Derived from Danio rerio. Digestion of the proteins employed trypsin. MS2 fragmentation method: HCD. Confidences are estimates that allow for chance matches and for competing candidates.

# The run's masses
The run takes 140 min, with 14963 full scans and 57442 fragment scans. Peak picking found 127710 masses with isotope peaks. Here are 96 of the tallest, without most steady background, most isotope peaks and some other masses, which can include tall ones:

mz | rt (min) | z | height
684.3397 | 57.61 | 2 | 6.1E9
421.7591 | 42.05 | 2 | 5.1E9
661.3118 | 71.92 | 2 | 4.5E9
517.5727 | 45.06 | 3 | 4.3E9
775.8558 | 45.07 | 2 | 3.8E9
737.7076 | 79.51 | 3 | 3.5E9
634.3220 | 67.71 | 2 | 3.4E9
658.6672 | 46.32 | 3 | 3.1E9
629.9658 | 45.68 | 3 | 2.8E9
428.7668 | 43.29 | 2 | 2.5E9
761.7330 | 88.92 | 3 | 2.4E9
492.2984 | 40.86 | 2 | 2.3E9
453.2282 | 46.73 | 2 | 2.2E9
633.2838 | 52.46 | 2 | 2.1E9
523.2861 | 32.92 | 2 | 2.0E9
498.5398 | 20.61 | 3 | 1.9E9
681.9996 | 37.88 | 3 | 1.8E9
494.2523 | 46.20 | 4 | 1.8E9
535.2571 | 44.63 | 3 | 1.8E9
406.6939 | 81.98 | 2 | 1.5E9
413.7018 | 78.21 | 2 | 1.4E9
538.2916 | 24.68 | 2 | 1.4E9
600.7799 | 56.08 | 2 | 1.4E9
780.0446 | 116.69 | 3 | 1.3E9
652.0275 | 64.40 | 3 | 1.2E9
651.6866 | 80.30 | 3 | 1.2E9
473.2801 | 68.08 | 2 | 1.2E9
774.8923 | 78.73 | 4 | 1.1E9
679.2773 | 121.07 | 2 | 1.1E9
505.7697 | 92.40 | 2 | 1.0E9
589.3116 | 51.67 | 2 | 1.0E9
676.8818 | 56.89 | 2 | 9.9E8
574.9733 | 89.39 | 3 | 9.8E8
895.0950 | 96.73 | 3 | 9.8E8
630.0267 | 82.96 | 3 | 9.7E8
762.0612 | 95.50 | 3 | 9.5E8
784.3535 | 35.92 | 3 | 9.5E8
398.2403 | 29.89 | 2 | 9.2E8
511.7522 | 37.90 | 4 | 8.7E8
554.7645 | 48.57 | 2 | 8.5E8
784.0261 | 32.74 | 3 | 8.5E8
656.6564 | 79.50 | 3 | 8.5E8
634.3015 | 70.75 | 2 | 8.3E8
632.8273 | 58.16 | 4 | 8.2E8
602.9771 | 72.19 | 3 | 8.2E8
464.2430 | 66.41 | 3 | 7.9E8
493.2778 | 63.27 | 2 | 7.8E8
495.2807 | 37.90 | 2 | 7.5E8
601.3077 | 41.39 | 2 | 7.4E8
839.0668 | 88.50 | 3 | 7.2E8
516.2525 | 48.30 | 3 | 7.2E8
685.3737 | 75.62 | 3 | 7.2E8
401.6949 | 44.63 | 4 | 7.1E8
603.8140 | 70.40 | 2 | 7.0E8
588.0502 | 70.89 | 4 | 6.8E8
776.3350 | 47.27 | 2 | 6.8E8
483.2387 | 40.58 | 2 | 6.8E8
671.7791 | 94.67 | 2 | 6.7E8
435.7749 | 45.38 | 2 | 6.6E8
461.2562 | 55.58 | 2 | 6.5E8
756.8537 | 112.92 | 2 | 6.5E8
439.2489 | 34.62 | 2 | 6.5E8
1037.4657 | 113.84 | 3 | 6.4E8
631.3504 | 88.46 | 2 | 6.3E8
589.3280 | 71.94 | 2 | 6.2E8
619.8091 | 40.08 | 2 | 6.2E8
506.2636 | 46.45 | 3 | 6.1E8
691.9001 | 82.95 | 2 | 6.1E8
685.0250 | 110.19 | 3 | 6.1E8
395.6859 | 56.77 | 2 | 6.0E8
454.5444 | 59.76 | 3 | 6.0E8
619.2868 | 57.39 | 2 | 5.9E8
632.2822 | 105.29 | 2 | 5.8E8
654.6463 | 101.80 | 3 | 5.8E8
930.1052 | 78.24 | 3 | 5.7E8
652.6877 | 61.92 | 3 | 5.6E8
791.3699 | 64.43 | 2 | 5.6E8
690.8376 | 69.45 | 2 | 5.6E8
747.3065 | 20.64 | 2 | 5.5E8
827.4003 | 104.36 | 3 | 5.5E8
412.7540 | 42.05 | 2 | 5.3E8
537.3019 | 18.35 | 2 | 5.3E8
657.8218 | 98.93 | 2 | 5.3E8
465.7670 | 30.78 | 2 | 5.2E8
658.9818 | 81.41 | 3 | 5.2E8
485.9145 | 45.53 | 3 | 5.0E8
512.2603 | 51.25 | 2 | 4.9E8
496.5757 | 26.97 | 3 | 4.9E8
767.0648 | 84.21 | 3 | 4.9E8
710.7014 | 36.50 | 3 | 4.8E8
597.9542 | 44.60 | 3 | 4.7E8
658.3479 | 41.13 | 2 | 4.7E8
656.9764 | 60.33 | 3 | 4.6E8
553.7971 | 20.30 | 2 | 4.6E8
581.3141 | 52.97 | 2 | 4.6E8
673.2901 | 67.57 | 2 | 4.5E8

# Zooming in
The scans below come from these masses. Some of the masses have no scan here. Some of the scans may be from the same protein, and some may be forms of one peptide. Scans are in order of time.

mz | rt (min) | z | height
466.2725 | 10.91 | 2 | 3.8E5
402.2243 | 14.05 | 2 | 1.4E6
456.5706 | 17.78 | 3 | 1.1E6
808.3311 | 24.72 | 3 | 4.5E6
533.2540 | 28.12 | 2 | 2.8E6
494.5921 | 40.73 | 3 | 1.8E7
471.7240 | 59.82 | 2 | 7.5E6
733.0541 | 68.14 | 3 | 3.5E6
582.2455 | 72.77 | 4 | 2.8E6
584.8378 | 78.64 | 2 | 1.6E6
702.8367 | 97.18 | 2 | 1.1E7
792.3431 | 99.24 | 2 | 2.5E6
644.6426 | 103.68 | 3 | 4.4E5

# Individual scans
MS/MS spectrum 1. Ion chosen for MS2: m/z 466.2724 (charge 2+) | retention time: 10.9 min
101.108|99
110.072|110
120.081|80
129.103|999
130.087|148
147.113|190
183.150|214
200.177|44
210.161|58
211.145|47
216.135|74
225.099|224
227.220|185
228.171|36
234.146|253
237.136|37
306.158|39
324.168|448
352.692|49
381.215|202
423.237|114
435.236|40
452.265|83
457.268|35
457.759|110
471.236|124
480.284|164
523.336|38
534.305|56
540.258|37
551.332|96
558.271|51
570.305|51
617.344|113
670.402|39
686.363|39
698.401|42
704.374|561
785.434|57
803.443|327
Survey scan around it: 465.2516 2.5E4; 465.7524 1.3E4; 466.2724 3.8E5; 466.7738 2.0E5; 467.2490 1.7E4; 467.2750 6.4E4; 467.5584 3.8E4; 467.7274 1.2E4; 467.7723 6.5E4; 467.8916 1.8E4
Putative peptide: KVSHVFSK
Probability: 0.99
Source protein: F-box only protein 50 (nccrp1, Q568V3)
Fragment annotation:
147.113 → y1
234.146 → y2
381.215 → y3
480.284 → y4
617.344 → y5
704.374 → y6
352.692 → y6(2+)
803.443 → y7
228.171 → b2
452.265 → b4
551.332 → b5
698.401 → b6
785.434 → b7
129.103 → y1-H2O
130.087 → y1-NH3
216.135 → y2-H2O
686.363 → y6-H2O
210.161 → b2-H2O
211.145 → b2-NH3
435.236 → b4-NH3
534.305 → b5-NH3
101.108 → a1
200.177 → a2
523.336 → a5
670.402 → a6
457.268 → parent-H2O(2+)
457.759 → parent-NH3(2+)
225.099 → int(SH)
237.136 → int(HV)
306.158 → int(VSH-H2O)
324.168 → int(VSH)
423.237 → int(VSHV)
471.236 → int(SHVF)
110.072 → H immonium
120.081 → F immonium

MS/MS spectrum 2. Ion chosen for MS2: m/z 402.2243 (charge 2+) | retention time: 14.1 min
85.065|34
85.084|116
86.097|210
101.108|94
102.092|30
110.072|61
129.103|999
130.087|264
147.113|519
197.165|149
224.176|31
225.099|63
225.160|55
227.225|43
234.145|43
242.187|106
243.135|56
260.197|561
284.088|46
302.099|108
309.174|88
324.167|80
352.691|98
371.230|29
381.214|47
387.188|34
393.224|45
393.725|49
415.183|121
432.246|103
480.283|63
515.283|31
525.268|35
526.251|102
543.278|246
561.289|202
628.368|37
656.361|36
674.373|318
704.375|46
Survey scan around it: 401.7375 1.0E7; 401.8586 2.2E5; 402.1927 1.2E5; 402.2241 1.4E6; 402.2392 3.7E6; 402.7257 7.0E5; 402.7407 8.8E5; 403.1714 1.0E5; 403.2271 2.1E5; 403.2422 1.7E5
Relative to scan 1, this peptide measures about 128.10 Da lighter. Shared peaks include that scan's y1, y2, y3, y4, y6 and y6(2+). Moved by the same mass: that scan's b4 to 324.167 (b3 here).
Putative peptide: VSHVFSK
Probability: 0.99
Source protein: F-box only protein 50 (nccrp1, Q568V3)
Fragment annotation:
147.113 → y1
234.145 → y2
381.214 → y3
480.283 → y4
309.174 → y5(2+)
704.375 → y6
352.691 → y6(2+)
324.167 → b3
129.103 → y1-H2O
130.087 → y1-NH3
393.224 → parent-H2O(2+)
101.108 → K immonium
110.072 → H immonium
Probably co-isolated: KLEGDLK (2+, m/z 401.74): b2 242.187, y2 260.197, b3 371.230, y4 432.246, b5 543.278, y5 561.289, b6 656.361, y6 674.373

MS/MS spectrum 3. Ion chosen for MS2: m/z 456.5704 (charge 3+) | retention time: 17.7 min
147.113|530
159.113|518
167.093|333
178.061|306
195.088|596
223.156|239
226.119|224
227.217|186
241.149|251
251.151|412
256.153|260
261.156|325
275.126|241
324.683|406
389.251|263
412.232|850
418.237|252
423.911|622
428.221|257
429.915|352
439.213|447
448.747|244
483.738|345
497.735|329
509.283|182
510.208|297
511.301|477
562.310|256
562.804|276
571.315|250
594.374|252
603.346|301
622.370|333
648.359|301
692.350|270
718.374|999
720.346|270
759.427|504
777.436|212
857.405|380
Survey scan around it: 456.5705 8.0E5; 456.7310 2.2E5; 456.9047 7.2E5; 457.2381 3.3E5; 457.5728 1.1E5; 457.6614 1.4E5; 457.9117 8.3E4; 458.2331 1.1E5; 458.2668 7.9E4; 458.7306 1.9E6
Putative peptide: SVRS[Phospho]PLHHLNK
Probability: 0.85
Other possibilities: S[Phospho]VRSPLHHLNK, 0.10
Too few site-determining ions to place the modification firmly.
Source protein: Uncharacterized protein si:ch211-195b21.5 (si:ch211-195b21.5, A0A8M1QKS5)
Fragment annotation (best match):
147.113 → y1
261.156 → y2
511.301 → y4
256.153 → y4(2+)
648.359 → y5
324.683 → y5(2+)
510.208 → b4
720.346 → b6
857.405 → b7
497.735 → b8(2+)
412.232 → b4-H3PO4
509.283 → b5-H3PO4
622.370 → b6-H3PO4
759.427 → b7-H3PO4
448.747 → b8-H3PO4(2+)
562.310 → b10-H3PO4(2+)
159.113 → a2
692.350 → a6
423.911 → parent-H3PO4(3+)
223.156 → int(LH-CO)
251.151 → int(LH)
275.126 → int(HH)

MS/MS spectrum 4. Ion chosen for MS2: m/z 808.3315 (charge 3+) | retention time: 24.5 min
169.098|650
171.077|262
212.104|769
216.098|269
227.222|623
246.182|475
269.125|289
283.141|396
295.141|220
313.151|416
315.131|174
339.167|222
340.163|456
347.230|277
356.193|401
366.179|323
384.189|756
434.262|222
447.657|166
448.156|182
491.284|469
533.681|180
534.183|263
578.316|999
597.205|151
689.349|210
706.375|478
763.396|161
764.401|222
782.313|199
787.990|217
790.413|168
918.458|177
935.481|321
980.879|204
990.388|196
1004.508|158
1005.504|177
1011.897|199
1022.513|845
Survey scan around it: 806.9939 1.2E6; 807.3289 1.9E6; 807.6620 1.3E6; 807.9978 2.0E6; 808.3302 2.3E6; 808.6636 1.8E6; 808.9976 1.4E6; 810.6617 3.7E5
Putative peptide: no peptide assigned

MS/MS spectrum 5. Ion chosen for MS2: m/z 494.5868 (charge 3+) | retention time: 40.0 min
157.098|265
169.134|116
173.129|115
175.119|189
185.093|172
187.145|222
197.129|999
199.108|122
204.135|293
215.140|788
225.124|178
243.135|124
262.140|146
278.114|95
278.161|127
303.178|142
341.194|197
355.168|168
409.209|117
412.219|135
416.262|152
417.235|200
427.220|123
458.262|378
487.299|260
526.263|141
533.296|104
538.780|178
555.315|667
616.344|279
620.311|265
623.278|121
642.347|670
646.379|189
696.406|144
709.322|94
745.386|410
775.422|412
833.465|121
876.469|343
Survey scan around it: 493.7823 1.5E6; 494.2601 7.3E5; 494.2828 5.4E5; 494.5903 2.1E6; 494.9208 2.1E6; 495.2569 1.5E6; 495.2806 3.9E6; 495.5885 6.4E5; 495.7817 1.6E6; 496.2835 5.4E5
Putative peptide: EIYNEHELLHGK
Probability: 0.99
Source protein: Eukaryotic translation initiation factor 3 subunit E-A (eif3ea, Q6DRI1)
Fragment annotation:
204.135 → y2
341.194 → y3
696.406 → y6
833.465 → y7
417.235 → y7(2+)
538.780 → y9(2+)
620.311 → y10(2+)
243.135 → b2
225.124 → b2-H2O
215.140 → a2
Probably co-isolated: LTELEGTVK (2+, m/z 495.28): y5 533.296, y6 646.379, y7 775.422, y8 876.469

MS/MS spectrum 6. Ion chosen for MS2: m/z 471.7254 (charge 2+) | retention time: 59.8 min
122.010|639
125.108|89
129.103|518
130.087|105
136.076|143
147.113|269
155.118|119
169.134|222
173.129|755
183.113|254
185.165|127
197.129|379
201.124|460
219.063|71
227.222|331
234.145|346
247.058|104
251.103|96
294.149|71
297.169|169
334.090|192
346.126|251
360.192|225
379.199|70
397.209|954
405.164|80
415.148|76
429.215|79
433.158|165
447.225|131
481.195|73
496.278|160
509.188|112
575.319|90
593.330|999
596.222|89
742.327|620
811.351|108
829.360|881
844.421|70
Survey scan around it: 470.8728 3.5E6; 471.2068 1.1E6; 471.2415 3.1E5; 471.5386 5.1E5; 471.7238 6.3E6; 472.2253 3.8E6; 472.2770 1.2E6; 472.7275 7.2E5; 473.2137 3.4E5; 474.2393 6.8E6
Putative peptide: LSC[+45.9877]PVYSK
Probability: 0.90
Source protein: Gal_Lectin domain-containing protein precursor (si:ch211-226h8.8, A8WG67)
Fragment annotation:
147.113 → y1
234.145 → y2
397.209 → y3
496.278 → y4
593.330 → y5
297.169 → y5(2+)
742.327 → y6
829.360 → y7
201.124 → b2
129.103 → y1-H2O
130.087 → y1-NH3
379.199 → y3-H2O
575.319 → y5-H2O
811.351 → y7-H2O
183.113 → b2-H2O
173.129 → a2
169.134 → int(PV-CO)
197.129 → int(PV)
219.063 → int(C[+45.9877]P-CO)
247.058 → int(C[+45.9877]P)
251.103 → int(YS)
334.090 → int(SC[+45.9877]P)
346.126 → int(C[+45.9877]PV)
360.192 → int(PVY)
433.158 → int(SC[+45.9877]PV)
447.225 → int(PVYS)
509.188 → int(C[+45.9877]PVY)
136.076 → Y immonium

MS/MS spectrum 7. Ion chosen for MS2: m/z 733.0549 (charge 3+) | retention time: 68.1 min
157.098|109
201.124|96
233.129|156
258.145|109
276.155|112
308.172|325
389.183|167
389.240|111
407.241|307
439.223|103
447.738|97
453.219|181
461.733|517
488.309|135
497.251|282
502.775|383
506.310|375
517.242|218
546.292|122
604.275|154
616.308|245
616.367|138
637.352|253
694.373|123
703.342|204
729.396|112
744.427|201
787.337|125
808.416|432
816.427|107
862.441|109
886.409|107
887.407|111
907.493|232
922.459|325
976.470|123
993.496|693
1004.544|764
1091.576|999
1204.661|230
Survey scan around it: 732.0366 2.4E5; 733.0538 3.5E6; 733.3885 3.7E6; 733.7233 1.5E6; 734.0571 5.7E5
Putative peptide: LGHVVMGNNAISPYQQVIEK
Probability: 0.99
Source protein: Eukaryotic translation initiation factor 3 subunit E-A (eif3ea, Q6DRI1)
Fragment annotation:
276.155 → y2
389.240 → y3
488.309 → y4
616.367 → y5
744.427 → y6
907.493 → y7
1004.544 → y8
502.775 → y8(2+)
1091.576 → y9
546.292 → y9(2+)
1204.661 → y10
308.172 → b3
407.241 → b4
506.310 → b5
637.352 → b6
694.373 → b7
808.416 → b8
922.459 → b9
461.733 → b9(2+)
993.496 → b10
497.251 → b10(2+)
258.145 → y2-H2O
453.219 → b9-NH3(2+)
976.470 → b10-NH3
201.124 → int(IS)
389.183 → int(PYQ)
517.242 → int(PYQQ)
616.308 → int(PYQQV)
729.396 → int(PYQQVI)

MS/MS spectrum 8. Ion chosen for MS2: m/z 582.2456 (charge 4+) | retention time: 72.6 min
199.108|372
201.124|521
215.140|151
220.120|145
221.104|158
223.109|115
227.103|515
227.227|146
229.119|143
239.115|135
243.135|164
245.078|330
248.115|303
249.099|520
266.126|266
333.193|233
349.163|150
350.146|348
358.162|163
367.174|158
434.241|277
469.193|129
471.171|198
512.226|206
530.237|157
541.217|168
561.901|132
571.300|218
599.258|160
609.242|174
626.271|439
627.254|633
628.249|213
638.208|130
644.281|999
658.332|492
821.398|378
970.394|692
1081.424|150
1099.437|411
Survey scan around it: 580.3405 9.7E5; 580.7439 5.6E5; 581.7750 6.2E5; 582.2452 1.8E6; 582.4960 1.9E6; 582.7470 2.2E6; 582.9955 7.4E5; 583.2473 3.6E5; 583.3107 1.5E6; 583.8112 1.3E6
Putative peptide: QHTYNPEEDLEC[+45.9877]YSHTWK
Probability: 0.90
Source protein: F-box only protein 50 (nccrp1, Q568V3)
Fragment annotation:
333.193 → y2
434.241 → y3
571.300 → y4
658.332 → y5
821.398 → y6
970.394 → y7
1099.437 → y8
266.126 → b2
367.174 → b3
530.237 → b4
644.281 → b5
1081.424 → y8-H2O
541.217 → y8-H2O(2+)
248.115 → b2-H2O
249.099 → b2-NH3
349.163 → b3-H2O
350.146 → b3-NH3
512.226 → b4-H2O
626.271 → b5-H2O
627.254 → b5-NH3
199.108 → int(PE-CO)
201.124 → int(DL-CO)
215.140 → int(LE-CO)
221.104 → int(HT-H2O)
227.103 → int(PE)
229.119 → int(DL)
239.115 → int(HT)
243.135 → int(LE)
245.078 → int(ED)
358.162 → int(EDL)
471.171 → int(PEED)

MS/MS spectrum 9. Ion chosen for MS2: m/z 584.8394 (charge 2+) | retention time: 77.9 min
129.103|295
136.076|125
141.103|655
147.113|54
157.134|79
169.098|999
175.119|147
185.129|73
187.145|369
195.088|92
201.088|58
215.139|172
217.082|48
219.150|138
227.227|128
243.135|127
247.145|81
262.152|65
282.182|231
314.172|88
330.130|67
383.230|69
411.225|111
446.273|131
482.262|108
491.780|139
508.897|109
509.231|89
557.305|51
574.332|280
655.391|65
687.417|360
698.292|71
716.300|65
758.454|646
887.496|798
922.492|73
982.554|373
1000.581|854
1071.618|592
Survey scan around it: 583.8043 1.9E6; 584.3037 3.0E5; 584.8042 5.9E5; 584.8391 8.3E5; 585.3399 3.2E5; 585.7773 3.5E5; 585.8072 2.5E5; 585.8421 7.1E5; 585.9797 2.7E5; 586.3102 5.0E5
Putative peptide: PALEALQALSR
Probability: 0.99
Source protein: Uncharacterized protein si:ch211-195b21.5 (si:ch211-195b21.5, A0A8M1QKS5)
Fragment annotation:
175.119 → y1
262.152 → y2
446.273 → y4
574.332 → y5
687.417 → y6
758.454 → y7
887.496 → y8
1000.581 → y9
1071.618 → y10
169.098 → b2
282.182 → b3
411.225 → b4
482.262 → b5
557.305 → y5-NH3
141.103 → a2
383.230 → a4
157.134 → int(AL-CO)
185.129 → int(AL)
201.088 → int(EA)
215.139 → int(LE-CO)
243.135 → int(LE)
314.172 → int(ALE)

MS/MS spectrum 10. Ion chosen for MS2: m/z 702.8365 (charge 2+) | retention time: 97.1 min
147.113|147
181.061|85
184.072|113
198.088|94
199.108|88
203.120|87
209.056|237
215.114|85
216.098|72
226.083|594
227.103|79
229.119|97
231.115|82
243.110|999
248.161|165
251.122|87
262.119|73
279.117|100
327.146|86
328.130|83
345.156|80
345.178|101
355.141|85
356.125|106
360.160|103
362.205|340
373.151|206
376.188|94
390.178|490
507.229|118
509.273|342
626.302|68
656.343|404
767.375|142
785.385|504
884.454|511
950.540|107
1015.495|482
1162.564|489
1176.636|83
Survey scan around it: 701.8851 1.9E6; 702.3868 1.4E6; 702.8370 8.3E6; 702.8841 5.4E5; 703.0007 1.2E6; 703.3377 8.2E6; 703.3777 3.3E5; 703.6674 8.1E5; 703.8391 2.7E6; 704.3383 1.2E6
Putative peptide: NQFMVEFFNTK
Probability: 0.99
Source protein: F-box only protein 50 (nccrp1, Q568V3)
Fragment annotation:
147.113 → y1
248.161 → y2
362.205 → y3
509.273 → y4
656.343 → y5
785.385 → y6
884.454 → y7
1015.495 → y8
1162.564 → y9
243.110 → b2
390.178 → b3
345.178 → y3-NH3
767.375 → y6-H2O
226.083 → b2-NH3
373.151 → b3-NH3
215.114 → a2
198.088 → int(NT-H2O)
216.098 → int(NT)
229.119 → int(VE)
231.115 → int(MV)
251.122 → int(FM-CO)
262.119 → int(FN)
279.117 → int(FM)
360.160 → int(MVE)
376.188 → int(VEF)
507.229 → int(FMVE)

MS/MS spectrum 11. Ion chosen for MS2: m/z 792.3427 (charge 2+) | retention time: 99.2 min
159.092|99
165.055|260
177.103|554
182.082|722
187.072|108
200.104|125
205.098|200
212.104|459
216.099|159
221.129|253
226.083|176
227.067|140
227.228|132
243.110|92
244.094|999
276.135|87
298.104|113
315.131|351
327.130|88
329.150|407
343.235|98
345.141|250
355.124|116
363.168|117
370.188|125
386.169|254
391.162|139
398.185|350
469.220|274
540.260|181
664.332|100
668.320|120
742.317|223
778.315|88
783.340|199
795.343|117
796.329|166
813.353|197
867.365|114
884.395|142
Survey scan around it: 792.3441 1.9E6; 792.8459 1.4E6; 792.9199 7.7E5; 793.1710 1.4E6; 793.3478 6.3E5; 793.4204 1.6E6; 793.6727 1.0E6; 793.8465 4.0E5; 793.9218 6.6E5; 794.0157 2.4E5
Putative peptide: NETPNWAAQDAGFY
Probability: 0.99
Source protein: Eukaryotic translation initiation factor 3 subunit E-A (eif3ea, Q6DRI1)
Fragment annotation:
182.082 → y1
329.150 → y2
386.169 → y3
244.094 → b2
345.141 → b3
742.317 → b6
813.353 → b7
884.395 → b8
226.083 → b2-H2O
227.067 → b2-NH3
327.130 → b3-H2O
795.343 → b7-H2O
796.329 → b7-NH3
867.365 → b8-NH3
216.099 → a2
783.340 → parent-H2O(2+)
177.103 → int(GF-CO)
187.072 → int(DA)
200.104 → int(AQ)
205.098 → int(GF)
212.104 → int(PN)
276.135 → int(AGF)
315.131 → int(AQD)
391.162 → int(DAGF)
398.185 → int(PNW)
469.220 → int(PNWA)
540.260 → int(PNWAA)
668.320 → int(PNWAAQ)
159.092 → W immonium

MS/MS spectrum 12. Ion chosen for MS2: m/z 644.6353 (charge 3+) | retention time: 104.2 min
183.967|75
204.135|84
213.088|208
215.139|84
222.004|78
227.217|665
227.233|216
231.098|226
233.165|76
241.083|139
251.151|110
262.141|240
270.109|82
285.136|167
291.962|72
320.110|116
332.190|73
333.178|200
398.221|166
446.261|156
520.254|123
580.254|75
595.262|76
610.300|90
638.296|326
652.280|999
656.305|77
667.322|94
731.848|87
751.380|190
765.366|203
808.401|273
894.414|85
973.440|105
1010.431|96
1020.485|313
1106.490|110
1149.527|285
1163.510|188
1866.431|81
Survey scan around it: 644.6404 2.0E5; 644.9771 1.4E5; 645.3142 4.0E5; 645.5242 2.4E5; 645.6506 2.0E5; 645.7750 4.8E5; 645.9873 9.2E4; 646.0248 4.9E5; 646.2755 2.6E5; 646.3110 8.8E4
Putative peptide: EELFHLGPDELGC[+45.9877]LADK
Probability: 0.90
Source protein: Ubiquitin carboxyl-terminal hydrolase 40 (usp40, F1Q7D2)
Fragment annotation:
262.141 → y2
333.178 → y3
446.261 → y4
595.262 → y5
652.280 → y6
765.366 → y7
894.414 → y8
1106.490 → y10
1163.510 → y11
656.305 → b5
241.083 → b2-H2O
638.296 → b5-H2O
751.380 → b6-H2O
808.401 → b7-H2O
1020.485 → b9-H2O
1149.527 → b10-H2O
231.098 → a2
213.088 → int(PD)
251.151 → int(HL)
270.109 → int(GPD)
285.136 → int(FH)
320.110 → int(LGC[+45.9877])
398.221 → int(LFH)

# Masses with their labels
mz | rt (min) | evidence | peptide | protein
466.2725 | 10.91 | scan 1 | KVSHVFSK | nccrp1
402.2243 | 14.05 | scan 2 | VSHVFSK | nccrp1
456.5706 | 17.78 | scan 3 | SVRS[Phospho]PLHHLNK (site uncertain) | si:ch211-195b21.5
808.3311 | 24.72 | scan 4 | unlabelled | -
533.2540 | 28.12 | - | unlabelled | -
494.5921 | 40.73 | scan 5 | EIYNEHELLHGK | eif3ea
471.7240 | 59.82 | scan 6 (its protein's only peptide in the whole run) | LSC[+45.9877]PVYSK | si:ch211-226h8.8 (rests on one peptide)
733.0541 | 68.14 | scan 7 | LGHVVMGNNAISPYQQVIEK | eif3ea
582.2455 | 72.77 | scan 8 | QHTYNPEEDLEC[+45.9877]YSHTWK | nccrp1
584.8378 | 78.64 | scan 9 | PALEALQALSR | si:ch211-195b21.5
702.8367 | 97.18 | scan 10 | NQFMVEFFNTK | nccrp1
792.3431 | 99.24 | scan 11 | NETPNWAAQDAGFY | eif3ea
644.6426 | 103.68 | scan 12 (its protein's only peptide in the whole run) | EELFHLGPDELGC[+45.9877]LADK | usp40 (rests on one peptide)

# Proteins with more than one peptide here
- Scans 1, 2, 8 and 10: 4 peptides of F-box only protein 50 (nccrp1, Q568V3). These scans cover residues 170-195 and 211-221 of its 237 residues.
- Scans 3 and 9: 2 peptides of Uncharacterized protein si:ch211-195b21.5 (si:ch211-195b21.5, A0A8M1QKS5). These scans cover residues 398-408 and 486-496 of its 729 residues.
- Scans 5, 7 and 11: 3 peptides of Eukaryotic translation initiation factor 3 subunit E-A (eif3ea, Q6DRI1). These scans cover residues 30-41, 389-408 and 433-446 of its 446 residues.